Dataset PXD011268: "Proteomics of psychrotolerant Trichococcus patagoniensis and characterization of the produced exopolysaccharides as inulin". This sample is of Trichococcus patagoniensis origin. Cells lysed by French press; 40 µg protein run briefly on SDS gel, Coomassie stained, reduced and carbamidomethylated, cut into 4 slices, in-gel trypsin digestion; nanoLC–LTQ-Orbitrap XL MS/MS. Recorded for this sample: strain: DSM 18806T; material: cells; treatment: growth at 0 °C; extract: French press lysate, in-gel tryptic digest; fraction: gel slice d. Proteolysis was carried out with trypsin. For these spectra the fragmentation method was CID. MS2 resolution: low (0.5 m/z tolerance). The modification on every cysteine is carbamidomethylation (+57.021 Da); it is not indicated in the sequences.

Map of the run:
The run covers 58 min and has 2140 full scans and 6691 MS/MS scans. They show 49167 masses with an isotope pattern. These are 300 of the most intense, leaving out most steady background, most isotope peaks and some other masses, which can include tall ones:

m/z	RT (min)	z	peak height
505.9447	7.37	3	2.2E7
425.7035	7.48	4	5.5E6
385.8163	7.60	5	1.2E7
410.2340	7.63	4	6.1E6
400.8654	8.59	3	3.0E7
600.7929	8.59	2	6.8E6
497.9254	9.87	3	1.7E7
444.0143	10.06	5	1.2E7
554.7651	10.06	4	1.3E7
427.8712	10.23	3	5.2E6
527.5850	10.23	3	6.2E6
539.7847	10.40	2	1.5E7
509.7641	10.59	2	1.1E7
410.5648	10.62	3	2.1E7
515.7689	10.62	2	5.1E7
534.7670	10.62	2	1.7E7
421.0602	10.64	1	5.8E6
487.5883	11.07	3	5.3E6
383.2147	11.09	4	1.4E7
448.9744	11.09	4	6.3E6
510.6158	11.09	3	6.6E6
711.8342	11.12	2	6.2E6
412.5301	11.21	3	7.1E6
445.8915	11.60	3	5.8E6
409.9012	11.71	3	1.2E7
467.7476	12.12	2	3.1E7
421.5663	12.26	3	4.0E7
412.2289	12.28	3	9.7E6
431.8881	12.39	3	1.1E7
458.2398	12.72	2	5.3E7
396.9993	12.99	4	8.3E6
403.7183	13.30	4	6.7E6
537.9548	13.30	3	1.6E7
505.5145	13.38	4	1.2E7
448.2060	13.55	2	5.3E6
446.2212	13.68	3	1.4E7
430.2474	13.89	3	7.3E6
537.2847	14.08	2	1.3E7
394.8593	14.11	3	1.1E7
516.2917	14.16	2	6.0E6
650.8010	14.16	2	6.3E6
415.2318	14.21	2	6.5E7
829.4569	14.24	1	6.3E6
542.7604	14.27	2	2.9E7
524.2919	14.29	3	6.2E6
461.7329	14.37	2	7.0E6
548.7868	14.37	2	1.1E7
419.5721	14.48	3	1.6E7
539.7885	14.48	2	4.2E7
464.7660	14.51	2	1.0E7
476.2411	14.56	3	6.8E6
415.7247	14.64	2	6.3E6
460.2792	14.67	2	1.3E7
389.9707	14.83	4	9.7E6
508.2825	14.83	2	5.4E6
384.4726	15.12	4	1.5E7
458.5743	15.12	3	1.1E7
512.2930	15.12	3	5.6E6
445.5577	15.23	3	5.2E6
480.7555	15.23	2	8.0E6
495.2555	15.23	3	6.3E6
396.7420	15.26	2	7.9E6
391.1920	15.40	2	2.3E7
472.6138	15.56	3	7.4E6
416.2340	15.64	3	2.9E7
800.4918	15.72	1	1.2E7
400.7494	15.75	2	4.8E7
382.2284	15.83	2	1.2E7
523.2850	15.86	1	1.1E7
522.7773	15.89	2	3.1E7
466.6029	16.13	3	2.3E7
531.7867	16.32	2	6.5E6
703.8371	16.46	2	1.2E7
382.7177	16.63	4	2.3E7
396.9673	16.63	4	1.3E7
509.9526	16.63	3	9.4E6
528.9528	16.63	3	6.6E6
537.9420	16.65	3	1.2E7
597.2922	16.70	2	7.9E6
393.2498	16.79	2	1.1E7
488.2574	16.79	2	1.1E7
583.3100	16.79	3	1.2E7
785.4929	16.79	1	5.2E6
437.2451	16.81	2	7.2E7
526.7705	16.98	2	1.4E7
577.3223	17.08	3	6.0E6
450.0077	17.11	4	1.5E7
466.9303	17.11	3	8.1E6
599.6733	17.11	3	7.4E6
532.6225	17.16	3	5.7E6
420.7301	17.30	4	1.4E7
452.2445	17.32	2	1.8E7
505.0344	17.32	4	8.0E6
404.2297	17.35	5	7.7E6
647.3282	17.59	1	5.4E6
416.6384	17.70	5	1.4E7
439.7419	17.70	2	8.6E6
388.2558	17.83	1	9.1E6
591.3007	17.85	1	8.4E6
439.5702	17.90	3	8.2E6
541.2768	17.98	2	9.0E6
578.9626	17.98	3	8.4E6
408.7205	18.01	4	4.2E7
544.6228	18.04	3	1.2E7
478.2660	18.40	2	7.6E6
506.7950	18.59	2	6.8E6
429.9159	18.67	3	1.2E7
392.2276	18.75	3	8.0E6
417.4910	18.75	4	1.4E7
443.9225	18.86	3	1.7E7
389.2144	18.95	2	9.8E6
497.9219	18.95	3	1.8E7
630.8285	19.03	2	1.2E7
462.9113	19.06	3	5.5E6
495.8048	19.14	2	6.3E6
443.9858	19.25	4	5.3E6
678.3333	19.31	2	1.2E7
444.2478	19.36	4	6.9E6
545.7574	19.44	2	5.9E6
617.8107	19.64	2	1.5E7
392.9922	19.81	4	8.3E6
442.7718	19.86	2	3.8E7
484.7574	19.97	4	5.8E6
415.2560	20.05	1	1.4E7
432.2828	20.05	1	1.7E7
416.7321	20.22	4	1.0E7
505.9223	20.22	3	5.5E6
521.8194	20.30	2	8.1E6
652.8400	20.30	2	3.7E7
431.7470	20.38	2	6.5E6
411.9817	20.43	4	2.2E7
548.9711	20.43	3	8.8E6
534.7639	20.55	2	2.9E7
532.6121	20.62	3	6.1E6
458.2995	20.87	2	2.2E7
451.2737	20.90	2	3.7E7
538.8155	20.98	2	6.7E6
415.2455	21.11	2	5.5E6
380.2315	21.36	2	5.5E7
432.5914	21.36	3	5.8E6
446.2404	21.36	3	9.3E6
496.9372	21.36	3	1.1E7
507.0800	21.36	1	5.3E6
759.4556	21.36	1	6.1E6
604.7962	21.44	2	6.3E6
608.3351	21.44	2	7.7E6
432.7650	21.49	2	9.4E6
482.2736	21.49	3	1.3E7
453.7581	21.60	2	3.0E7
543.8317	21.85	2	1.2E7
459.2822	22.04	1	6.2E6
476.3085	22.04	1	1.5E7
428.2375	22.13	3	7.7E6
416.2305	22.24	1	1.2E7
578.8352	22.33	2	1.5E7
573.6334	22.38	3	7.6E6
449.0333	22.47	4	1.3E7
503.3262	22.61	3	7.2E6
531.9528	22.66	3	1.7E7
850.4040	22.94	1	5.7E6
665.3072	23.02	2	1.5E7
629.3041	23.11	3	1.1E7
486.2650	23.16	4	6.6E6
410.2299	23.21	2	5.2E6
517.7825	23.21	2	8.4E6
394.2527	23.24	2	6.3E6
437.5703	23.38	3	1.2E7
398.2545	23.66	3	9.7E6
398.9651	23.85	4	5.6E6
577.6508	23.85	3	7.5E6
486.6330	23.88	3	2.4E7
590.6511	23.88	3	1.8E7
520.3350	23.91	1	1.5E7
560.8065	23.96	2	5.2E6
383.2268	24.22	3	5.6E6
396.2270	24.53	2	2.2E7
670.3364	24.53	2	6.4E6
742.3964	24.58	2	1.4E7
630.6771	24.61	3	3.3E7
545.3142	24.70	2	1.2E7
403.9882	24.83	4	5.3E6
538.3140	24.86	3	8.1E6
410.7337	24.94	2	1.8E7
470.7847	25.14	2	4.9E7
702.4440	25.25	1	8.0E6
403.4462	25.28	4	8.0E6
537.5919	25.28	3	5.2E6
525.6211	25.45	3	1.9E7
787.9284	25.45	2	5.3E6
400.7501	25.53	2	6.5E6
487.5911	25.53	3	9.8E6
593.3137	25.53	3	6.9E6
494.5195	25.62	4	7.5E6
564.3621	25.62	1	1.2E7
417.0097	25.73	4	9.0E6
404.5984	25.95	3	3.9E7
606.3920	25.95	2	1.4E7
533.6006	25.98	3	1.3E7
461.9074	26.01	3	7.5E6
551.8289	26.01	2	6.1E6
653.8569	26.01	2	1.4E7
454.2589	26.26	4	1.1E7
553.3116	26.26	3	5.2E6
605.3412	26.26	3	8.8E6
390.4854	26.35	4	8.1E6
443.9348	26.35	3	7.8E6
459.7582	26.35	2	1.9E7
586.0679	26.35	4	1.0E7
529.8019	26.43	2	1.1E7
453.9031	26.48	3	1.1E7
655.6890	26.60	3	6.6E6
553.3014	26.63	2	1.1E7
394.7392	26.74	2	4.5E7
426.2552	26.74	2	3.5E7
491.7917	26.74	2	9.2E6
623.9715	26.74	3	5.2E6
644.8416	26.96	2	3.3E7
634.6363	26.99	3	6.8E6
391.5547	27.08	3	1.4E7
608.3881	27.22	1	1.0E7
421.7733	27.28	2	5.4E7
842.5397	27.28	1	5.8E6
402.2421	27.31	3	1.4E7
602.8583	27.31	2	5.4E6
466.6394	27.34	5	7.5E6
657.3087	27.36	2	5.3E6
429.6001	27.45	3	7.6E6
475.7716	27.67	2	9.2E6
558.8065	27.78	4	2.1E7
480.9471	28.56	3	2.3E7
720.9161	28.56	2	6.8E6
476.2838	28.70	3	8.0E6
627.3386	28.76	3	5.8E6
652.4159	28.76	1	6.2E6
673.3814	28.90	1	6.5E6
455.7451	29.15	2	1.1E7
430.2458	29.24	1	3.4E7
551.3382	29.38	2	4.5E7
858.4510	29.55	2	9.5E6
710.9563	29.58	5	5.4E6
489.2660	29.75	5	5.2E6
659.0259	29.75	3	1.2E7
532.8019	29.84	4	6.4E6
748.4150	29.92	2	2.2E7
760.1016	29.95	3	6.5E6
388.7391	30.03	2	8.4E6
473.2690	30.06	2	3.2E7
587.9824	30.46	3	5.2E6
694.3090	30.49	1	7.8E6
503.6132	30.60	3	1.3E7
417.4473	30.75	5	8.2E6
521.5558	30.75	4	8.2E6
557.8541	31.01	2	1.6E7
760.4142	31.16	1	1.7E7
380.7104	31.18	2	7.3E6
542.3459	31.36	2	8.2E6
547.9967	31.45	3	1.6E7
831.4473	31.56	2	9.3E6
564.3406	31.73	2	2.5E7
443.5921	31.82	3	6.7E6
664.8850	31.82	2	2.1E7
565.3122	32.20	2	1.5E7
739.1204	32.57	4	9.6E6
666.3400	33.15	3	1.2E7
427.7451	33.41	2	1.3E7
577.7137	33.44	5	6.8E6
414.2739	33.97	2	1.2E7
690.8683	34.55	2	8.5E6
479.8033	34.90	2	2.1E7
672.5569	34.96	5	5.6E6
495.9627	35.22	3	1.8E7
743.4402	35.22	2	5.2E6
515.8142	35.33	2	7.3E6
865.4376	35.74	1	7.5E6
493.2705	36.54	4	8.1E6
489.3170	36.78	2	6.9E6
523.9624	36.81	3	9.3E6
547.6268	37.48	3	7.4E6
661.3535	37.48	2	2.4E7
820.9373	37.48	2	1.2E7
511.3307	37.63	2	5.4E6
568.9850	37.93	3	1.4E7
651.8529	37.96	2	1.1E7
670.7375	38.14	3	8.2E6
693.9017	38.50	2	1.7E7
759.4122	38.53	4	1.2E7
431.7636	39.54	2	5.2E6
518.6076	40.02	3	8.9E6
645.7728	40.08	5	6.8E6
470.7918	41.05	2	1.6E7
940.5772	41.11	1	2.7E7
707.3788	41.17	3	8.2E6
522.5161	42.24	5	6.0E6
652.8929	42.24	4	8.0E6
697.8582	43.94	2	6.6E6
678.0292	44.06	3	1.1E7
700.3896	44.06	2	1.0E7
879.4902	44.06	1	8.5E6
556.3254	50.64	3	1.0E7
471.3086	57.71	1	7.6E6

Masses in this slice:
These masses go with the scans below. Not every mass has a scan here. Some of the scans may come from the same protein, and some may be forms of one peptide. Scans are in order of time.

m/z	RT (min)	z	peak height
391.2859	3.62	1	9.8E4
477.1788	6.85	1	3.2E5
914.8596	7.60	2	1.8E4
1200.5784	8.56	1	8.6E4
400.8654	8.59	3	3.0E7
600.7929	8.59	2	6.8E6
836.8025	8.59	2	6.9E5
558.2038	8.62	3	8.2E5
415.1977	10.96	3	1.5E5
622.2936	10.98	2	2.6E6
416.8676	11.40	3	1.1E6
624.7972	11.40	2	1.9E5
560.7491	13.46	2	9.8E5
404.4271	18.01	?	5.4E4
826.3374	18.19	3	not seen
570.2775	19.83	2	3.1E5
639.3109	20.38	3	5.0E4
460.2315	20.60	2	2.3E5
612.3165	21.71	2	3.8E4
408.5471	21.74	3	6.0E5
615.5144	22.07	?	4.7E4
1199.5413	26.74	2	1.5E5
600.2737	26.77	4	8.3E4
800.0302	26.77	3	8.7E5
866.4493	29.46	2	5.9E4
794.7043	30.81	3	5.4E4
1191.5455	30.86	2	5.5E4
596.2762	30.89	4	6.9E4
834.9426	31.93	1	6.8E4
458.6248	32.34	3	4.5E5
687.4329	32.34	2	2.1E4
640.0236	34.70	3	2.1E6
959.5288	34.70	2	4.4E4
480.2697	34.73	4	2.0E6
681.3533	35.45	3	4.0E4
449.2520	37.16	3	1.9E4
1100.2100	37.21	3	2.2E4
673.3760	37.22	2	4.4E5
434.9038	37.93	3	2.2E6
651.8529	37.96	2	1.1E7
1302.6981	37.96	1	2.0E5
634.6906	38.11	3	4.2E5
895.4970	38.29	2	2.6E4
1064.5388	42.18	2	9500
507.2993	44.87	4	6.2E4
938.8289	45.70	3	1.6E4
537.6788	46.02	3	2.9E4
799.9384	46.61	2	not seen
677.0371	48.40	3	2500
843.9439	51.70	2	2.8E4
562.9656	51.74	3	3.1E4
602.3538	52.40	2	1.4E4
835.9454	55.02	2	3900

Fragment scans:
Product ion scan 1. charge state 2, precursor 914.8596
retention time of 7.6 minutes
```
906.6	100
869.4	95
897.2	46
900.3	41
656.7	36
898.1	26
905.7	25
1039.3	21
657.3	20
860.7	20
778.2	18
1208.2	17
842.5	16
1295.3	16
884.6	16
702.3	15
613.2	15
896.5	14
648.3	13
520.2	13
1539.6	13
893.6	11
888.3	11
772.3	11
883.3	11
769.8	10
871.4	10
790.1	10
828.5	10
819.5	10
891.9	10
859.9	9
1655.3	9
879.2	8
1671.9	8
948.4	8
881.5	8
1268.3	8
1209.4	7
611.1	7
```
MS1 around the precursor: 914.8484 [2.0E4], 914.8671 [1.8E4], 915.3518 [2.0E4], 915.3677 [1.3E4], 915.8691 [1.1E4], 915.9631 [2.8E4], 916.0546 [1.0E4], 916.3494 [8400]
Identified fragments:
- y8^2, 520.2
- y10^2, 613.2
- y11^2, 656.7
- y6-NH3, 702.3
- b7-H2O, 772.3
- y13^2, 778.2
- b7, 790.1
- y7, 879.2
- precursor-H2O^2, 905.7
- y8, 1039.3
Peptide matches:
#1 LCNESGECCGNGCRR [very likely]

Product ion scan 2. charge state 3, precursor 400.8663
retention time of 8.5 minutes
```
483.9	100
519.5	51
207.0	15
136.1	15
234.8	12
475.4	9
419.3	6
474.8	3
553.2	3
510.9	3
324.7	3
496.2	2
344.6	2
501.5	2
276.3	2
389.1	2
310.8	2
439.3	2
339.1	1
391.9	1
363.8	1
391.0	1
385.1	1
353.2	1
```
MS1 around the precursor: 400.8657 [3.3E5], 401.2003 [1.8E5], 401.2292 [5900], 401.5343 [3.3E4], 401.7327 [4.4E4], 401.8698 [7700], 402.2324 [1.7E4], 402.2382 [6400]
Identified fragments:
- Imm-Y, 136.1
- a2, 207.0
- b2, 234.8
- b5^2, 324.7
- y7^2, 419.3
- y8-H2O^2, 474.8
- y8^2, 483.9
- y4, 496.2
- y9^2, 519.5
- y5, 553.2
Peptide matches:
#1 YAERQGGYTR [near certain]

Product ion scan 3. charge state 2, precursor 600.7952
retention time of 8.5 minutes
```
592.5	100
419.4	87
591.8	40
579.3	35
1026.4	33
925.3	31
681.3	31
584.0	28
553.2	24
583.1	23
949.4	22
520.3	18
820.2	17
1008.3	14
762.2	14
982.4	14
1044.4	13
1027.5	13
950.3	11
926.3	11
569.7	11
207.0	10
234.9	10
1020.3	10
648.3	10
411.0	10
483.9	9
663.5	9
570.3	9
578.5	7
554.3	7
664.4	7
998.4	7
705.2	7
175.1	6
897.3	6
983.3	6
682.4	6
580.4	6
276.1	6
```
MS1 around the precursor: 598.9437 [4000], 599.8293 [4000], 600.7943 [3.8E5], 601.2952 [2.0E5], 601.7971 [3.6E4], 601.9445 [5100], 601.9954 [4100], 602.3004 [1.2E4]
The same neutral mass as scan 2, at another charge and at about the same time. Shared peaks include scan 2's y5, y7^2 and y8^2.
Identified fragments:
- y1, 175.1
- a2, 207.0
- y2, 276.1
- y7^2, 419.4
- y8^2, 483.9
- b4, 520.3
- y5, 553.2
- y5+i, 554.3
- precursor-H2O^2, 591.8
- b5, 648.3
- y6, 681.3
- y6+i, 682.4
- b6, 705.2
- b7, 762.2
- b8, 925.3
- b8+i, 926.3
- y8-NH3, 949.4
- y8-NH3+i, 950.3
- a9, 998.4
- b9-H2O, 1008.3
- b9, 1026.4
- b9+i, 1027.5
Peptide matches:
#1 YAERQGGYTR [near certain]

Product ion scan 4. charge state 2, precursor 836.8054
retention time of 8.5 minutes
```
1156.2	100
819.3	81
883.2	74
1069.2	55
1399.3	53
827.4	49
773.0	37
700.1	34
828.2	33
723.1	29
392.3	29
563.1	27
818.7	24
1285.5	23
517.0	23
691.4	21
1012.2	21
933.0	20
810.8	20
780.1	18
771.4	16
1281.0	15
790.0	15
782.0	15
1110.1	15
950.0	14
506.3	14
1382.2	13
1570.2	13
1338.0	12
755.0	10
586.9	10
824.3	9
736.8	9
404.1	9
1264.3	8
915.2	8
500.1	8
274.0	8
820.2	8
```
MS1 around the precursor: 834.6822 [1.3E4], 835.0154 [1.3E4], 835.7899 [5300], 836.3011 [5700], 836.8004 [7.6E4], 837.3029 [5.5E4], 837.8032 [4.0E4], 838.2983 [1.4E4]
Against scan 1, this peptide measures about 156.11 Da lighter. Shared peaks include that scan's b7. Shifted by that mass, divided by the ion's charge: scan 1's y7 to 723.1 (y6 here), y8 to 883.2 (y7 here), y13^2 to 700.1 (y12^2 here).
Identified fragments:
- b2, 274.0
- b4-NH3, 500.1
- b4, 517.0
- y5, 563.1
- y12^2, 700.1
- y6, 723.1
- b7-NH3, 773.0
- y13^2, 780.1
- b7, 790.0
- precursor-H2O^2, 827.4
- y7, 883.2
- y8, 1012.2
- y9, 1069.2
- b9, 1110.1
- y10, 1156.2
- b11-NH3, 1264.3
- y12-NH3, 1382.2
- y12, 1399.3
Peptide matches:
#1 LCNESGECCGNGCR [near certain]

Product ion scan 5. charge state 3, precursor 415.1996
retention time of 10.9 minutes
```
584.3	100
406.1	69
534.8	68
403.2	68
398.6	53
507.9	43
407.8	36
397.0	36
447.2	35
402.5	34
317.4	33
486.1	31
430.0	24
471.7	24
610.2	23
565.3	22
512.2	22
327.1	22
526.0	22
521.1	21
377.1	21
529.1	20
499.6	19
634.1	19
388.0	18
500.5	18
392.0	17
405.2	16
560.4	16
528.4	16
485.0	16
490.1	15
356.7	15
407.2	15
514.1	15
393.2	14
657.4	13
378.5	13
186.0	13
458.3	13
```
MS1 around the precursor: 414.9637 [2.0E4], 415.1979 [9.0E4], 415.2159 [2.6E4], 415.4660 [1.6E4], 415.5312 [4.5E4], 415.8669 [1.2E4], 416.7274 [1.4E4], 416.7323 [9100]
Identified fragments:
- b6^2, 317.4
- y7^2, 407.8
- y4, 447.2
- y8^2, 471.7
- b9^2, 499.6
- y9^2, 521.1
- y5, 610.2
- b6, 634.1
Peptide matches:
#1 TTVQGM(ox)YNSAR [near certain]

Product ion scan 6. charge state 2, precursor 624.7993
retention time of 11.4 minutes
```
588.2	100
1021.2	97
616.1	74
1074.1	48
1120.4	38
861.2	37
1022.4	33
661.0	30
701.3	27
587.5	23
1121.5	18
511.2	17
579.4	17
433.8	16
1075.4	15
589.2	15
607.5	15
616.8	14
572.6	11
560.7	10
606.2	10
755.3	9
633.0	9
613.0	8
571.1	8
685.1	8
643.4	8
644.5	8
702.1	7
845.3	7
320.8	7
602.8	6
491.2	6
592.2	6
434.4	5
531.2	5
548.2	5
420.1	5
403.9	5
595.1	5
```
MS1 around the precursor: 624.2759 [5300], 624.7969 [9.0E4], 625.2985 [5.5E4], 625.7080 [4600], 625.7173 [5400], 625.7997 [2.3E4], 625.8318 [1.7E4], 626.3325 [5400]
Identified fragments:
- y3, 403.9
- y4, 491.2
- y8^2, 511.2
- b4-NH3, 531.2
- b4, 548.2
- y9^2, 560.7
- y5-NH3, 571.1
- y5, 588.2
- y5+i, 589.2
- precursor-H2O^2, 616.1
- b5, 661.0
- y6, 701.3
- y6+i, 702.1
- b7, 845.3
- y7, 861.2
- y8, 1021.2
- y8+i, 1022.4
- b9, 1074.1
- y9, 1120.4
- y9+i, 1121.5
Peptide matches:
#1 KVCCLPSNDR [near certain]

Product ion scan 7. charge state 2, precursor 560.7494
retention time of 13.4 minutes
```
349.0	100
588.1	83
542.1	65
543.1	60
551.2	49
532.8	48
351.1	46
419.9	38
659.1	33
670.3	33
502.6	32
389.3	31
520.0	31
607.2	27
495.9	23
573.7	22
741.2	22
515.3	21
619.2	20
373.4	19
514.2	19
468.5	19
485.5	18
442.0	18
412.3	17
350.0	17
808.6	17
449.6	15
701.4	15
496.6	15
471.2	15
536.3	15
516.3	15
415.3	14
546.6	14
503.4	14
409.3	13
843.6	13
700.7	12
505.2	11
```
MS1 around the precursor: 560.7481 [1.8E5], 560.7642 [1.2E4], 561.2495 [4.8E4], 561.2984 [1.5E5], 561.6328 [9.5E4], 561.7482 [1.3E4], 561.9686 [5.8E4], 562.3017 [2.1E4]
Identified fragments: none
Peptide matches: no reliable match

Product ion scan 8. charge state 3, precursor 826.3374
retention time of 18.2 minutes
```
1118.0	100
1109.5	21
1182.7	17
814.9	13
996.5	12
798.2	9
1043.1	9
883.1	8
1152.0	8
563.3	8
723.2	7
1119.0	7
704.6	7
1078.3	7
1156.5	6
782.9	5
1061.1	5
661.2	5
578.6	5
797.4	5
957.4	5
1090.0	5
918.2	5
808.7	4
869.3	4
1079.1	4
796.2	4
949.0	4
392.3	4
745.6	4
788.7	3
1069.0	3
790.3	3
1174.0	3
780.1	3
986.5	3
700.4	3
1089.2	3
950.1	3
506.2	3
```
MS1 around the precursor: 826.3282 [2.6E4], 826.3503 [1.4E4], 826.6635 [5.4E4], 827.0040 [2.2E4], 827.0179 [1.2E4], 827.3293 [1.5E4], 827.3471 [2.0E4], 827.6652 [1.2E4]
Compared with scan 4, the neutral mass is about 804.39 Da heavier. The peaks in common include that scan's y5, y6, y7, y10, y12^2 and y13^2. Moved by the same mass: scan 4's b2 to 1078.3 (b9 here).
Identified fragments:
- y4, 506.2
- y5, 563.3
- y10^2, 578.6
- b11^2, 661.2
- y12^2, 700.4
- b12^2, 704.6
- y6, 723.2
- y13^2, 780.1
- b14^2, 798.2
- y7, 883.1
- b17^2, 986.5
- y16^2, 996.5
- b18^2, 1043.1
- b9, 1078.3
- b9+i, 1079.1
- y19^2, 1118.0
- b20^2, 1152.0
- y10, 1156.5
- y20^2, 1182.7
Peptide matches:
#1 IEGGEYRLCNESGECCGNGCR [near certain]

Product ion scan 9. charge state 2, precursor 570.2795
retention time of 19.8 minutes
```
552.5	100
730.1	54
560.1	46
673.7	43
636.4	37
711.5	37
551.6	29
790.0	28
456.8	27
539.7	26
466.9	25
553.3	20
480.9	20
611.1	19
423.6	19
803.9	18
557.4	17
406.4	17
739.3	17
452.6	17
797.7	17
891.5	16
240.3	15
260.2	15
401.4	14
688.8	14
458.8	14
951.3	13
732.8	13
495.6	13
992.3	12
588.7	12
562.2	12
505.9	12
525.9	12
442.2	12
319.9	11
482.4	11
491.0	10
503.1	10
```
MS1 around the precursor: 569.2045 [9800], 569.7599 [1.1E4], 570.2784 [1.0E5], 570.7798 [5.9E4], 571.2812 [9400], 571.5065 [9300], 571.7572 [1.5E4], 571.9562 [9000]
Identified fragments: none
Peptide matches: not identified

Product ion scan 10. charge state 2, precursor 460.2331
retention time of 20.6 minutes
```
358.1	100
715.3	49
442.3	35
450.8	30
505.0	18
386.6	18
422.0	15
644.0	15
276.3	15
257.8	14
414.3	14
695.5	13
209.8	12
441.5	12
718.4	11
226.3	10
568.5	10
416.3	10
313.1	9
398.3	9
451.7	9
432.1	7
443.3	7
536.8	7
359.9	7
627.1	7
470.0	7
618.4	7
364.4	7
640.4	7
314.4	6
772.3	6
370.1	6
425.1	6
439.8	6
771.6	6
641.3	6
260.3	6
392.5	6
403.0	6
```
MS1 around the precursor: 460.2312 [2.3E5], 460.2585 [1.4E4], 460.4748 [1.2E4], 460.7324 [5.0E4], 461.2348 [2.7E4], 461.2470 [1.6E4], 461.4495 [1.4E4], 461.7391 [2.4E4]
Identified fragments:
- y6^2, 358.1
- y7^2, 386.6
- precursor-H2O^2, 450.8
- y4, 505.0
- b6-NH3, 627.1
- b6, 644.0
- y6, 715.3
- y7, 772.3
Peptide matches:
#1 FGPLNDEK [near certain]

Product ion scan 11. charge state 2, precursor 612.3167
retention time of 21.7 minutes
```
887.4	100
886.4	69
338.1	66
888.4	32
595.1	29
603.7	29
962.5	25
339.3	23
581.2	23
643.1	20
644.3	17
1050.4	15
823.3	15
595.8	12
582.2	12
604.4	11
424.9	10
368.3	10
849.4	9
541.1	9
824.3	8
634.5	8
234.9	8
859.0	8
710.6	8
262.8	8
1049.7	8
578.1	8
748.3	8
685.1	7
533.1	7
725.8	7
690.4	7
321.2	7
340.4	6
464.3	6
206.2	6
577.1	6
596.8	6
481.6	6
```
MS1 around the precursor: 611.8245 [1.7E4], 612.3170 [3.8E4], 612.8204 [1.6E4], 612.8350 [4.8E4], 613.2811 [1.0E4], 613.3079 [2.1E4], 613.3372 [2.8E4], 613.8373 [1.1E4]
Identified fragments:
- y2-NH3, 321.2
- y2, 338.1
- y5, 581.2
- y7, 823.3
- y7+i, 824.3
- b8, 886.4
Peptide matches:
#1 MLRIEGGEYR [near certain]

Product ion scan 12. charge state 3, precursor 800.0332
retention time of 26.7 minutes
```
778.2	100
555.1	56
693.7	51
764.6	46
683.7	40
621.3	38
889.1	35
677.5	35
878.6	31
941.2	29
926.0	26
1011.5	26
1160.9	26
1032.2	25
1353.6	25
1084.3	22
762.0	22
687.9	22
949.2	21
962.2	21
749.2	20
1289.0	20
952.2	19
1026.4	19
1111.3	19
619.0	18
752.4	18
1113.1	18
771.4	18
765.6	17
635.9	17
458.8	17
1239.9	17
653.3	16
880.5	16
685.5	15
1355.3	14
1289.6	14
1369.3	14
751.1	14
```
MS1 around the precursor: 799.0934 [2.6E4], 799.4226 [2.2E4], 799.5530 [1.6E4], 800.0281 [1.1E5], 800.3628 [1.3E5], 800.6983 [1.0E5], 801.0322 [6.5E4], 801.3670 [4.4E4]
Identified fragments:
- y9^2, 555.1
- y10^2, 619.0
- y5, 621.3
- y11^2, 683.7
- y6, 749.2
- b15-H2O^2, 880.5
- b15^2, 889.1
- y8, 949.2
- b17-H2O^2, 1011.5
- b9, 1032.2
- b11, 1289.6
Peptide matches:
#1 LIDQEGFTQEQCAEQM(ox)DIAR [very likely]

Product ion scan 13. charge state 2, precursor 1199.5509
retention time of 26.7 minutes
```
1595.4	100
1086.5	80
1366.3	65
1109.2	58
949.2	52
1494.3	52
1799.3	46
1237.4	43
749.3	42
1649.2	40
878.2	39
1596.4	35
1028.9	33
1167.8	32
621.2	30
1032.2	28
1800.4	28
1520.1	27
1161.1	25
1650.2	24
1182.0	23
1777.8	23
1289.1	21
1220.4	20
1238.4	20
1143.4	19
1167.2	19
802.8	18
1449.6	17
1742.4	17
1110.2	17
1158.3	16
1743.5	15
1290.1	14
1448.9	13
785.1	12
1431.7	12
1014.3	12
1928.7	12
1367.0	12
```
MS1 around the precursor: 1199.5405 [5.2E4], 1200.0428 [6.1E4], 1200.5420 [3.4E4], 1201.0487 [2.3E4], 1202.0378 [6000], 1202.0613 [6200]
The same neutral mass as scan 12, in a different charge state and at about the same time. The peaks in common include scan 12's b9, y5, y6 and y8.
Identified fragments:
- y5, 621.2
- y6, 749.3
- b7-H2O, 785.1
- y7, 878.2
- y8, 949.2
- b9-H2O, 1014.3
- y17^2, 1028.9
- b9, 1032.2
- y18^2, 1086.5
- y9, 1109.2
- y9+i, 1110.2
- b10-H2O, 1143.4
- b10, 1161.1
- y10, 1237.4
- y10+i, 1238.4
- b11, 1289.1
- b11+i, 1290.1
- y11, 1366.3
- b12, 1449.6
- y12, 1494.3
- y13, 1595.4
- y13+i, 1596.4
- y14, 1742.4
- y14+i, 1743.5
- y15, 1799.3
- y15+i, 1800.4
- y16, 1928.7
Peptide matches:
#1 LIDQEGFTQEQCAEQM(ox)DIAR [near certain]

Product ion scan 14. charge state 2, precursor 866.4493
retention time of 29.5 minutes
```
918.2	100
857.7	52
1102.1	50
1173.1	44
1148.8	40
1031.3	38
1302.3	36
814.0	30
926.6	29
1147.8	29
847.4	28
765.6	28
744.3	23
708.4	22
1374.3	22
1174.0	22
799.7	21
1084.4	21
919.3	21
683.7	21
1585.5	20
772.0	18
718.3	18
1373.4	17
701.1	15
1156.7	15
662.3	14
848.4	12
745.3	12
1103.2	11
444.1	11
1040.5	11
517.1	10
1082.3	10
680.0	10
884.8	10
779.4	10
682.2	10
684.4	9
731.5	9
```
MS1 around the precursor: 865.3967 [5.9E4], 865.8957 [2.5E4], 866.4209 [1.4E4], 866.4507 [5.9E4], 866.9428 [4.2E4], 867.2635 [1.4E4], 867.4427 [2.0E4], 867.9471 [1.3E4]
Identified fragments:
- b7, 701.1
- y13^2, 708.4
- y6, 718.3
- y14^2, 765.6
- b8, 814.0
- y7, 847.4
- y7+i, 848.4
- y8, 918.2
- y8+i, 919.3
- y9, 1031.3
- y10-H2O, 1084.4
- y10, 1102.1
- y10+i, 1103.2
- y12, 1302.3
- b15, 1585.5
Peptide matches:
#1 NSDIEAAIAEQSEKVK [near certain]

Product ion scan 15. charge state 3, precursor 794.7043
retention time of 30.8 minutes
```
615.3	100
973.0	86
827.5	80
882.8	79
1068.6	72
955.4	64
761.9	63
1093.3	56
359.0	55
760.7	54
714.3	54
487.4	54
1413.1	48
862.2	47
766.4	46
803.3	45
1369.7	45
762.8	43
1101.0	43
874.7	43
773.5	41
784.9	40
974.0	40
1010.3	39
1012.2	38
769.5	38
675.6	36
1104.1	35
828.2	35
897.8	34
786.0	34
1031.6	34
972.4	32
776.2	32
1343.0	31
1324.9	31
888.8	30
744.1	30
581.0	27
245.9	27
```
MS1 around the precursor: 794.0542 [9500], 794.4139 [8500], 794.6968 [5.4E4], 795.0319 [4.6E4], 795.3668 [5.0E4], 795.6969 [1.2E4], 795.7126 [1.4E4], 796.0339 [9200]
Identified fragments:
- y2, 245.9
- y3, 359.0
- b10^2 or b5-H2O, 581.0
- y11^2, 675.6
- b13^2, 760.7
- b7, 803.3
- y7, 862.2
- b17^2, 1012.2
- b18^2, 1068.6
- y9, 1093.3
Peptide matches:
#1 LIDQEGFTQEQCAEQMDIAR [very likely]

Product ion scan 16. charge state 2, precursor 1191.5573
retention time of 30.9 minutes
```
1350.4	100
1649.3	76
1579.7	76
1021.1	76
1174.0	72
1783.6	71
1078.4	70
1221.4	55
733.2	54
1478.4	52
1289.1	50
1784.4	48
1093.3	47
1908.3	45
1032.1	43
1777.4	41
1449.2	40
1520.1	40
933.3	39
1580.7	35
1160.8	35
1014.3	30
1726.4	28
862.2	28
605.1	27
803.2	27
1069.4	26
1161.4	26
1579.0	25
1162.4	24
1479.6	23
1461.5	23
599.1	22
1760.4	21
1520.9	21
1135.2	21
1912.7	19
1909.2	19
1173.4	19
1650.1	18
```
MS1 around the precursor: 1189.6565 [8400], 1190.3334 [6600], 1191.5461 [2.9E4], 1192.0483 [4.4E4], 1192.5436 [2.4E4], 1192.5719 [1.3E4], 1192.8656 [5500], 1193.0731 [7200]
The same neutral mass as scan 15, at another charge and at about the same time. Recurring here: that scan's b7, y7 and y9.
Identified fragments:
- b5, 599.1
- y5, 605.1
- y6, 733.2
- b7, 803.2
- y7, 862.2
- y8, 933.3
- b9-H2O, 1014.3
- y17^2, 1021.1
- b9, 1032.1
- y18-H2O^2, 1069.4
- y18^2, 1078.4
- y9, 1093.3
- y19^2, 1135.2
- b10, 1161.4
- y10, 1221.4
- y11, 1350.4
- b12, 1449.2
- y12, 1478.4
- y12+i, 1479.6
- y13, 1579.7
- y13+i, 1580.7
- b14, 1649.3
- b14+i, 1650.1
- y14, 1726.4
- b15-NH3, 1760.4
- b15, 1777.4
- y15, 1783.6
- y15+i, 1784.4
- b16, 1908.3
- b16+i, 1909.2
- y16, 1912.7
Peptide matches:
#1 LIDQEGFTQEQCAEQMDIAR [very likely]

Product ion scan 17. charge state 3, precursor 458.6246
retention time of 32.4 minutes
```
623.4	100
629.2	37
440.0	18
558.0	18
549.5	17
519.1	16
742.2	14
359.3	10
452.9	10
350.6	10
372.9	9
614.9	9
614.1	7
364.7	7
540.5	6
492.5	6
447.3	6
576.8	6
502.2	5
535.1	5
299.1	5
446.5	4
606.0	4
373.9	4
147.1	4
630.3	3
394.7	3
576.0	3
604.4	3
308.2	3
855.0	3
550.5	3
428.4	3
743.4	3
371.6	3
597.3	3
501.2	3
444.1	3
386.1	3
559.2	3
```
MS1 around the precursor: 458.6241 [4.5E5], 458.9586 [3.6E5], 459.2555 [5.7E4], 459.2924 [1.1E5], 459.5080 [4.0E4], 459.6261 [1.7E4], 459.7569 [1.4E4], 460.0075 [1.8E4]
Identified fragments:
- y7^2, 371.6
- y4, 444.1
- b4, 519.1
- y10^2, 549.5
- y5 or b10^2, 558.0
- y11^2, 623.4
- y6, 629.2
- y6+i, 630.3
- y7, 742.2
Peptide matches:
#1 KFDKLIANAILK [near certain]

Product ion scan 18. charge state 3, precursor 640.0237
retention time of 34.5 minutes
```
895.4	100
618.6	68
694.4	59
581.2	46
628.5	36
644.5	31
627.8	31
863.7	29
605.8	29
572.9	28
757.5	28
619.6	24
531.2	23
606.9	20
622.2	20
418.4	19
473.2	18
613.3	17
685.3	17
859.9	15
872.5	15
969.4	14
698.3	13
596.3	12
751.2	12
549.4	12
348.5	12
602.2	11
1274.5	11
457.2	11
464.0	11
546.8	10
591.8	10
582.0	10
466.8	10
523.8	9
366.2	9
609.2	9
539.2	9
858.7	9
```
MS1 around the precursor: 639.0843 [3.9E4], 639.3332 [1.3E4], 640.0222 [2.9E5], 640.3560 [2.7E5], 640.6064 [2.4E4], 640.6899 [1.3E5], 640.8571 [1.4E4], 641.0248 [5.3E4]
Identified fragments:
- b6^2, 366.2
- y3, 418.4
- b8^2, 473.2
- b9^2, 523.8
- y4, 531.2
- b14^3, 539.2
- b10^2, 581.2
- y5, 644.5
- b12^2, 694.4
- b13^2, 751.2
- y6, 757.5
- y14^2, 859.9
- b15-H2O^2, 863.7
- y7 or b15^2, 872.5
- y15^2, 895.4
- b11, 1274.5
Peptide matches:
#1 KAM(ox)LRDLTTDLLINER [near certain]

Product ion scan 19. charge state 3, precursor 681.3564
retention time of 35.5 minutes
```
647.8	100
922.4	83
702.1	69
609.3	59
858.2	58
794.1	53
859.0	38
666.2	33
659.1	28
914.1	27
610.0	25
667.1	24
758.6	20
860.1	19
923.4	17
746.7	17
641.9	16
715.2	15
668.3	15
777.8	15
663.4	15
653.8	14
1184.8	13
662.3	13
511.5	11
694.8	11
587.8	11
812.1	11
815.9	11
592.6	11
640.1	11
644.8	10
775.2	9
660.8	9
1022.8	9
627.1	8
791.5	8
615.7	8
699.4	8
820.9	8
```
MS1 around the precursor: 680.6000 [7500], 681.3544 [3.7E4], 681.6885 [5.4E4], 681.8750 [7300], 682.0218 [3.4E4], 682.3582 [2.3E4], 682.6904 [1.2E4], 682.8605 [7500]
Identified fragments:
- y8^2 or b9^2, 511.5
- y9^2, 592.6
- b6, 640.1
- y16^3, 647.8
- y5, 659.1
- y10^2, 666.2
- y11^2, 702.1
- y12^2, 758.6
- y13^2, 794.1
- b14^2, 820.9
- b8 or y14^2, 858.2
- y15^2, 922.4
Peptide matches:
#1 TPQEAIAFYAQYEQVKR [near certain]

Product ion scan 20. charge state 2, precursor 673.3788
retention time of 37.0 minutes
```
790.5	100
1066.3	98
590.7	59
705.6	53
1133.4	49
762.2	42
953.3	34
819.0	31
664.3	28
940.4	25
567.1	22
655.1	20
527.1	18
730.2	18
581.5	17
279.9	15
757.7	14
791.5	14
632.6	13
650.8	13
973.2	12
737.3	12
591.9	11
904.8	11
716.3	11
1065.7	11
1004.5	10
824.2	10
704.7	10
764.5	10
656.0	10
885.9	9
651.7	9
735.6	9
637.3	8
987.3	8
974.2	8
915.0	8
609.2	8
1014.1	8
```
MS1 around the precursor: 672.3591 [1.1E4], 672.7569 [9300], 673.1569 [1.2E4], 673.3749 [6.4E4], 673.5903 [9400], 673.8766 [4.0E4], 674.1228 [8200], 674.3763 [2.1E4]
Identified fragments:
- y2, 279.9
- b5, 527.1
- y10^2, 567.1
- b11^2, 590.7
- y5, 609.2
- precursor-H2O^2, 664.3
- b7, 737.3
- b8, 824.2
- b9, 953.3
- y9-NH3, 987.3
- y9, 1004.5
- b10, 1066.3
- y10, 1133.4
Peptide matches:
#1 LVEGKPLSEINF [near certain]

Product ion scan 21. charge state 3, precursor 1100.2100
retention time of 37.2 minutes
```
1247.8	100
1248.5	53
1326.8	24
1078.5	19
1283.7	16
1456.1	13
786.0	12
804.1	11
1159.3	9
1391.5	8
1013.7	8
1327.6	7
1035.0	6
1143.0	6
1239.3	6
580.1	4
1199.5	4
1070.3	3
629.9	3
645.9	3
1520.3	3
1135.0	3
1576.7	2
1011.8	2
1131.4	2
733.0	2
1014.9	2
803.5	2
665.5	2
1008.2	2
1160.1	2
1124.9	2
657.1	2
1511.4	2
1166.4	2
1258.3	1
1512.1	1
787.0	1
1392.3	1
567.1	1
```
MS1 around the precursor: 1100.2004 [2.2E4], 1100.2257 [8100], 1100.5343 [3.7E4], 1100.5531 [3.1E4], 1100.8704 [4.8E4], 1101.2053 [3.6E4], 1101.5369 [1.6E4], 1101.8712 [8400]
Identified fragments:
- y10^2, 580.1
- y11^2, 629.9
- b5, 645.9
- b6, 733.0
- b7-H2O, 786.0
- b7-H2O+i, 787.0
- b7, 804.1
- b19-H2O^2, 1011.8
- y28^3, 1013.7
- y19^2, 1035.0
- b20^2, 1070.3
- y20^2, 1078.5
- y21^2, 1135.0
- b10, 1143.0
- y10, 1159.3
- y10+i, 1160.1
- y22^2, 1199.5
- y23^2, 1247.8
- y24^2, 1283.7
- y25^2, 1326.8
- y26^2, 1391.5
- y27^2, 1456.1
- y28^2, 1520.3
- b29^2, 1576.7
Peptide matches:
#1 CVQEESAPEISGNQVDLLAVPLDKQDNDSK [very likely]

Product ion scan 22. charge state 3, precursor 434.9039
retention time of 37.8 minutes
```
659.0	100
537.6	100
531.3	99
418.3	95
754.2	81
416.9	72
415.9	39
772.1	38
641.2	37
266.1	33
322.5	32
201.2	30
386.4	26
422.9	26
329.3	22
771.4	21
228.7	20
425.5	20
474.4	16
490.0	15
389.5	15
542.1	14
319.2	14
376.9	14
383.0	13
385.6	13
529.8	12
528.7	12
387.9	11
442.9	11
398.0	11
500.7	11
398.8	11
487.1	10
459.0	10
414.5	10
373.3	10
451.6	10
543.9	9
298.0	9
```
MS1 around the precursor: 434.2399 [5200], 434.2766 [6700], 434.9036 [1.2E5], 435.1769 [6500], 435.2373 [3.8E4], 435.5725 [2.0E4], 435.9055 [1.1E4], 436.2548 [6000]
Relative to scan 18, this peptide measures about 615.36 Da lighter. The peaks in common include that scan's y4. Shifted by that mass, divided by the ion's charge: that scan's b11 to 659.0 (b6 here), b12^2 to 386.4 (b7^2 here).
Identified fragments:
- b2, 228.7
- y4^2, 266.1
- y5^2, 322.5
- b7^2, 386.4
- b8^2, 442.9
- y8^2, 487.1
- y4, 531.3
- y9^2, 537.6
- b6, 659.0
- b7, 772.1
Peptide matches:
#1 DLTTDLLINER [near certain]

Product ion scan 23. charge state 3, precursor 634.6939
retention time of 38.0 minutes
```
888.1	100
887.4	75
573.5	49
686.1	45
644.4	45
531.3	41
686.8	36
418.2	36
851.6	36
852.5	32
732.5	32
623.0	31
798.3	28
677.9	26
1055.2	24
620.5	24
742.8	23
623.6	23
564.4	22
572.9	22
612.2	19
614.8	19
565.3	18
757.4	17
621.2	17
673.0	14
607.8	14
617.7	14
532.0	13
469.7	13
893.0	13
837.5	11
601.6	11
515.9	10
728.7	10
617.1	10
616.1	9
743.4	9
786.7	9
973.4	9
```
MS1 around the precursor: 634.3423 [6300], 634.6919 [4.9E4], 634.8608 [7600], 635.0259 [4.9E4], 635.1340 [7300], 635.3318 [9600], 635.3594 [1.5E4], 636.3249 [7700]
Against scan 18, the neutral mass is about 15.99 Da lighter. Shared peaks include scan 18's y3, y4, y5 and y6. Moved by the same mass, divided by the ion's charge: scan 18's b9^2 to 515.9, b10^2 to 573.5, b12^2 to 686.8, b13^2 to 743.4, y15^2 to 887.4.
Identified fragments:
- y3, 418.2
- b9^2, 515.9
- y4, 531.3
- b10-H2O^2, 564.4
- b10^2, 573.5
- y5, 644.4
- b12^2, 686.8
- b13^2, 743.4
- y6, 757.4
- y13^2, 786.7
- y15^2, 887.4
- y8, 973.4
Peptide matches:
#1 KAMLRDLTTDLLINER [near certain]

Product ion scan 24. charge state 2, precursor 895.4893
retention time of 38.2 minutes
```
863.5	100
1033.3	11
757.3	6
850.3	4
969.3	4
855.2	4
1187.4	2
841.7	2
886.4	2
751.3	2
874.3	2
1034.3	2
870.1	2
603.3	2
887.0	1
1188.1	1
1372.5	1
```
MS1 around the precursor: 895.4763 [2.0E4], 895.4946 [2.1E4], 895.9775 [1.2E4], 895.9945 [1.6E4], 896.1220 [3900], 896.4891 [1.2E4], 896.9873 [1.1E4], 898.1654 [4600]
Identified fragments:
- y6, 757.3
- y7-NH3, 855.2
- precursor-H2O^2, 886.4
- b9, 1033.3
- b9+i, 1034.3
- y10, 1187.4
- b12, 1372.5
Peptide matches:
#1 AM(ox)LRDLTTDLLINER [toss-up]

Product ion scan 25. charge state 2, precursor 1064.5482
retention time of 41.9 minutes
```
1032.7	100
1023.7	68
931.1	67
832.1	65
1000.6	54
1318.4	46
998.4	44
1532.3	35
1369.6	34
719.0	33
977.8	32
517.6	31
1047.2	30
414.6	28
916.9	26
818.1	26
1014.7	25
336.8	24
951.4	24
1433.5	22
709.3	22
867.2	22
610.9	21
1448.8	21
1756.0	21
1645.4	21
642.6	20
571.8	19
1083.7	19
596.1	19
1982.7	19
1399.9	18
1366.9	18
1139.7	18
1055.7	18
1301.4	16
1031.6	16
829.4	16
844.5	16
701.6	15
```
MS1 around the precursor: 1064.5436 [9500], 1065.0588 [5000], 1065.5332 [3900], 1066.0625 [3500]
Identified fragments:
- b3-H2O, 336.8
- b5, 596.1
- b16^2, 977.8
- y16^2, 1000.6
- b11-NH3, 1301.4
- b11, 1318.4
- y11, 1433.5
- y12, 1532.3
- y13, 1645.4
- y16-NH3, 1982.7
Peptide matches:
#1 KPEQIVFM(ox)TIDEYETIR [very likely]

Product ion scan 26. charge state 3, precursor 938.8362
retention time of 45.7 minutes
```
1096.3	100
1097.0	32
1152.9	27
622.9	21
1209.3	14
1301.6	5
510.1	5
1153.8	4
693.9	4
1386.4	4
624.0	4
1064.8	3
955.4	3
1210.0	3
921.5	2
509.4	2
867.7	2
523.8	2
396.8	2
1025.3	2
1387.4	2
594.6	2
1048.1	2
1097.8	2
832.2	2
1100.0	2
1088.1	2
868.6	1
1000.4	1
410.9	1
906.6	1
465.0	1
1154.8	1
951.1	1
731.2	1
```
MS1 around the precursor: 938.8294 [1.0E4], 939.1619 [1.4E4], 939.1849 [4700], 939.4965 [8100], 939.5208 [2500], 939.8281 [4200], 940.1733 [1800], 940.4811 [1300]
Identified fragments:
- b4, 396.8
- b5, 510.1
- y12^2, 693.9
- y18^2, 1048.1
- y19^2, 1096.3
- y20^2, 1152.9
- y21^2, 1209.3
- y23^2, 1301.6
- y12, 1386.4
- y12+i, 1387.4
Peptide matches:
#1 IVALLIPGEYEDDPPELAKVM(ox)FNPK [very likely]

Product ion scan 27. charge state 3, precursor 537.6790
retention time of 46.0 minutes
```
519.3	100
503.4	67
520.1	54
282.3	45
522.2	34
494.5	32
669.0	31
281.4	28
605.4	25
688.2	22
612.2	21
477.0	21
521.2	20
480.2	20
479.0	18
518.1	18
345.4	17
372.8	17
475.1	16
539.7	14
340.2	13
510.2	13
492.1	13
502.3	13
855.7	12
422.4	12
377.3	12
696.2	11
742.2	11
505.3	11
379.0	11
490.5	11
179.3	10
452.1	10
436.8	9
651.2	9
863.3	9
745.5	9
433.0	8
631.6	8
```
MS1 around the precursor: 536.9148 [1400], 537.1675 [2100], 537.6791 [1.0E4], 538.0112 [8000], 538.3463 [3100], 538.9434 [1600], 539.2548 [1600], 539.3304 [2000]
Identified fragments: none
Peptide matches: no confident match

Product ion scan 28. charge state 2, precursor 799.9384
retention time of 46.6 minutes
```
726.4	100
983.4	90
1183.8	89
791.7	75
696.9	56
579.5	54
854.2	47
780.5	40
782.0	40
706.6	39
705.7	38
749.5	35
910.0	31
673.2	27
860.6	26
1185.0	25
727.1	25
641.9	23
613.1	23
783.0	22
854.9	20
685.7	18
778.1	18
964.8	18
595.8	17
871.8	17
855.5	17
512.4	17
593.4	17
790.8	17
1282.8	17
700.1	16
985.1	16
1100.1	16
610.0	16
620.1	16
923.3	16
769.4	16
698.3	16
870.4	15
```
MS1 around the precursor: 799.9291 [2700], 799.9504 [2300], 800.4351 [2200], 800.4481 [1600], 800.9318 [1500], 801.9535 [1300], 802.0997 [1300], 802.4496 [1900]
Identified fragments:
- y5, 579.5
- y11^2, 641.9
- y6, 726.4
- y13^2, 749.5
- precursor-H2O^2, 790.8
- y7, 854.2
- b8-H2O, 855.5
- y8, 983.4
- y10, 1183.8
- y11, 1282.8
Peptide matches:
#1 TSQVSLEKFLSGFR [near certain]

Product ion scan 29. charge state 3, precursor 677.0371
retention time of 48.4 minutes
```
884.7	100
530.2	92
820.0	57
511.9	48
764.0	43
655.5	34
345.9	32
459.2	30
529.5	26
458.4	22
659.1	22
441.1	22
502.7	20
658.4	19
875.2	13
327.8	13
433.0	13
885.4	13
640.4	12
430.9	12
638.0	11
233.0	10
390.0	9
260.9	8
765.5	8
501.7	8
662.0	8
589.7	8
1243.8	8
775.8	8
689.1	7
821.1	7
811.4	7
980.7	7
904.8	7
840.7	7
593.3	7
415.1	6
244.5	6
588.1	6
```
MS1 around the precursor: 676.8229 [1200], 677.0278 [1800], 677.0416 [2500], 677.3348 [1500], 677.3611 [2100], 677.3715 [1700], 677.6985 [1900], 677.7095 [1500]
Identified fragments:
- a2, 233.0
- b2, 260.9
- b3, 390.0
- y9^2, 530.2
- y12-H2O^2, 662.0
- b5, 689.1
- y13^2, 764.0
- y14-H2O^2, 811.4
- y15^2, 884.7
- y11, 1243.8
Peptide matches:
#1 M(ox)IEIWPAIDLIDNKSVR [very likely]

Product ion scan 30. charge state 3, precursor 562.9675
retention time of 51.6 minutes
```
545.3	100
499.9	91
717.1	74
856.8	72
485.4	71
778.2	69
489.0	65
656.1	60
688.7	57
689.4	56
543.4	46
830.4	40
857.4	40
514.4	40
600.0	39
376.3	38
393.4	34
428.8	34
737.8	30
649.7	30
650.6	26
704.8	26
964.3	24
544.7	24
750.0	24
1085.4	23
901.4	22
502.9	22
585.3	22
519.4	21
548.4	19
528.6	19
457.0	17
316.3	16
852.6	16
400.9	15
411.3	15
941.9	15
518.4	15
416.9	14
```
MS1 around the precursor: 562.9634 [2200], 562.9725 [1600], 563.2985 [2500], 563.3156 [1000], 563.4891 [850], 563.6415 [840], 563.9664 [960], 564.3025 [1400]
Identified fragments:
- y3, 376.3
- y4, 489.0
- y9^2, 499.9
- b9^2, 543.4
- y5-NH3, 585.3
- b10^2, 600.0
- y11^2, 649.7
- b11^2, 656.1
- b5, 689.4
- b12-H2O^2 or y12-H2O^2, 704.8
- y6, 717.1
- y7, 830.4
- b7, 857.4
- y8, 901.4
- b9, 1085.4
Peptide matches:
#1 M(ox)IEIWPAIDLIDNK [near certain]

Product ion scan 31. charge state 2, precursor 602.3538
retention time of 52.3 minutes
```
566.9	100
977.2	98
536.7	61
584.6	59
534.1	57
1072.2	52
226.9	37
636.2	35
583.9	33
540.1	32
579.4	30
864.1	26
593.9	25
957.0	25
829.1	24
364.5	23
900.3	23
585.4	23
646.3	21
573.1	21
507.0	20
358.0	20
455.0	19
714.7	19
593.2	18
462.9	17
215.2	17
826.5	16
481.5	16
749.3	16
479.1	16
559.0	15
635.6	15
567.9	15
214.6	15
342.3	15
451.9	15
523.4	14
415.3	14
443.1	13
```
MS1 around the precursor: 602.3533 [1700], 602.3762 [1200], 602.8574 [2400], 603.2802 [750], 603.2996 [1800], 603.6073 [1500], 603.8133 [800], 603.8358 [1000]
Identified fragments:
- b2, 226.9
- y3-NH3, 358.0
- b4, 455.0
- b8^2, 479.1
- b9^2 or y9-H2O^2, 536.7
- precursor-H2O^2, 593.2
- precursor-NH3^2, 593.9
- y5, 636.2
- y6, 749.3
- b7, 829.1
- y7, 864.1
- y8, 977.2
- b9, 1072.2
Peptide matches:
#1 LLLDIFNKDL [near certain]

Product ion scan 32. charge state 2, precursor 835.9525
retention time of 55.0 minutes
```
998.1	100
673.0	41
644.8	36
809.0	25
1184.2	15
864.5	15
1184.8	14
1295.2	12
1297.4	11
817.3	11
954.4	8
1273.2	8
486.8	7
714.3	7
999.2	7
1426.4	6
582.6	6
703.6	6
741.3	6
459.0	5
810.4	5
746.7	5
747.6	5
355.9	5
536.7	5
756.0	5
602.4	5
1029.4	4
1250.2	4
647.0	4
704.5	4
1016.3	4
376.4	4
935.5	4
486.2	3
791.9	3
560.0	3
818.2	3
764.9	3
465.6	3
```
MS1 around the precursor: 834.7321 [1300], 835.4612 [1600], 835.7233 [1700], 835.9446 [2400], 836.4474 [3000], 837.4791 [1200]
Identified fragments:
- b3-H2O, 355.9
- a4, 459.0
- b4, 486.8
- a5, 644.8
- b5, 673.0
- b8, 954.4
- y9, 998.1
- y9+i, 999.2
- y10, 1184.2
- y11, 1297.4
- y12, 1426.4
Peptide matches:
#1 MIEIWPAIDLIDNK [near certain]

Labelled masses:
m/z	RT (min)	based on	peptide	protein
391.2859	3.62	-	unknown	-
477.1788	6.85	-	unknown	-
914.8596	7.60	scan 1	LCNESGECCGNGCRR	UPF0251 protein C8U37_10850 (A0A2T5IL03)
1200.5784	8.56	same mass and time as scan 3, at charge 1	YAERQGGYTR	rplQ
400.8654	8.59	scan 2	YAERQGGYTR	rplQ
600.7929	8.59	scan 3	YAERQGGYTR	rplQ
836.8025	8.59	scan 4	LCNESGECCGNGCR	UPF0251 protein C8U37_10850 (A0A2T5IL03)
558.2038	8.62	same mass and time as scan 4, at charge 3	LCNESGECCGNGCR	UPF0251 protein C8U37_10850 (A0A2T5IL03)
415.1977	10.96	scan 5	TTVQGM(ox)YNSAR	UPF0251 protein C8U37_10850 (A0A2T5IL03)
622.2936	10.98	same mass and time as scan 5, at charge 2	TTVQGM(ox)YNSAR	UPF0251 protein C8U37_10850 (A0A2T5IL03)
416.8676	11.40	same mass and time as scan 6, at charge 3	KVCCLPSNDR	UPF0251 protein C8U37_10850 (A0A2T5IL03)
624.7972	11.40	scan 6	KVCCLPSNDR	UPF0251 protein C8U37_10850 (A0A2T5IL03)
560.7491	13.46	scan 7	unknown	-
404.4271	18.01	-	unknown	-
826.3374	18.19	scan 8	IEGGEYRLCNESGECCGNGCR	UPF0251 protein C8U37_10850 (A0A2T5IL03)
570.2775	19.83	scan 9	unknown	-
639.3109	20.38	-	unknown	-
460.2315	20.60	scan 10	FGPLNDEK	UPF0251 protein C8U37_10850 (A0A2T5IL03)
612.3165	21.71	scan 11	MLRIEGGEYR	UPF0251 protein C8U37_10850 (A0A2T5IL03)
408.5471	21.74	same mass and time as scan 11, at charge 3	MLRIEGGEYR	UPF0251 protein C8U37_10850 (A0A2T5IL03)
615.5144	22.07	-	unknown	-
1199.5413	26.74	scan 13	LIDQEGFTQEQCAEQM(ox)DIAR	UPF0251 protein C8U37_10850 (A0A2T5IL03)
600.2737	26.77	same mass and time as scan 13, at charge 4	LIDQEGFTQEQCAEQM(ox)DIAR	UPF0251 protein C8U37_10850 (A0A2T5IL03)
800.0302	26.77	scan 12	LIDQEGFTQEQCAEQM(ox)DIAR	UPF0251 protein C8U37_10850 (A0A2T5IL03)
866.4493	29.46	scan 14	NSDIEAAIAEQSEKVK	Phosphate-specific transport system accessory protein PhoU (A0A2T5IMH4)
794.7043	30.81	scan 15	LIDQEGFTQEQCAEQMDIAR	UPF0251 protein C8U37_10850 (A0A2T5IL03)
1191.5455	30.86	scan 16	LIDQEGFTQEQCAEQMDIAR	UPF0251 protein C8U37_10850 (A0A2T5IL03)
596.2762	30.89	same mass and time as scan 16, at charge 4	LIDQEGFTQEQCAEQMDIAR	UPF0251 protein C8U37_10850 (A0A2T5IL03)
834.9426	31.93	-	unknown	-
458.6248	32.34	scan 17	KFDKLIANAILK	PH (Pleckstrin Homology) domain-containing protein (A0A2T5IMY1)
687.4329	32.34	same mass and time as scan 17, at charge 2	KFDKLIANAILK	PH (Pleckstrin Homology) domain-containing protein (A0A2T5IMY1)
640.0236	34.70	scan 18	KAM(ox)LRDLTTDLLINER	rplQ
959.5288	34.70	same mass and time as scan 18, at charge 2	KAM(ox)LRDLTTDLLINER	rplQ
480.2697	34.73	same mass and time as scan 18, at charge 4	KAM(ox)LRDLTTDLLINER	rplQ
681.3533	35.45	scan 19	TPQEAIAFYAQYEQVKR	hisA
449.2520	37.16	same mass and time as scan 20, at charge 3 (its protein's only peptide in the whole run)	LVEGKPLSEINF	Sortase A (A0A2T5IJV4) (rests on one peptide)
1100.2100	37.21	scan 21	CVQEESAPEISGNQVDLLAVPLDKQDNDSK	UPF0251 protein C8U37_10850 (A0A2T5IL03)
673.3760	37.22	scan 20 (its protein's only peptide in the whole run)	LVEGKPLSEINF	Sortase A (A0A2T5IJV4) (rests on one peptide)
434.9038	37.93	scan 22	DLTTDLLINER	rplQ
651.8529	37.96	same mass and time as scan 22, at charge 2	DLTTDLLINER	rplQ
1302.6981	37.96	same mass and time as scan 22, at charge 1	DLTTDLLINER	rplQ
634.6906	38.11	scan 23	KAMLRDLTTDLLINER	rplQ
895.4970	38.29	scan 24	AM(ox)LRDLTTDLLINER (uncertain)	rplQ, if the peptide is right
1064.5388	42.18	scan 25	KPEQIVFM(ox)TIDEYETIR	UPF0251 protein C8U37_10850 (A0A2T5IL03)
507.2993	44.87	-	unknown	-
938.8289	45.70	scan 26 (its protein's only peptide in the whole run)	IVALLIPGEYEDDPPELAKVM(ox)FNPK	def (rests on one peptide)
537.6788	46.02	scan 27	unknown	-
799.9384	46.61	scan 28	TSQVSLEKFLSGFR	DegV family protein with EDD domain (A0A2T5IJW6)
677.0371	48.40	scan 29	M(ox)IEIWPAIDLIDNKSVR	hisA
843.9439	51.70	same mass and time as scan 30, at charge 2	M(ox)IEIWPAIDLIDNK	hisA
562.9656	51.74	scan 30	M(ox)IEIWPAIDLIDNK	hisA
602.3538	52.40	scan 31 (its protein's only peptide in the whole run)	LLLDIFNKDL	CBS domain protein (A0A2T5IMZ3) (rests on one peptide)
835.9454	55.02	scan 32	MIEIWPAIDLIDNK	hisA

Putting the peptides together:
- Scans 1, 4, 5, 6, 8, 10, 11, 12, 13, 15, 16, 21 and 25: 10 peptides of UPF0251 protein C8U37_10850 (C8U37_10850, A0A2T5IL03). These scans cover residues 9-74, 86-110 and 120-149 of its 149 residues.
- Scans 2, 3, 18, 22 and 23: 3 peptides of Large ribosomal subunit protein bL17 (rplQ, A0A2T5IP66). These scans cover residues 14-29 and 97-106 of its 126 residues. Scan 24 may belong here too.
- Scans 19, 29, 30 and 32: 3 peptides of 1-(5-phosphoribosyl)-5-[(5-phosphoribosylamino)methylideneamino] imidazole-4-carboxamide isomerase (hisA, A0A2T5IDA0). These scans cover residues 1-17 and 32-48 of its 234 residues.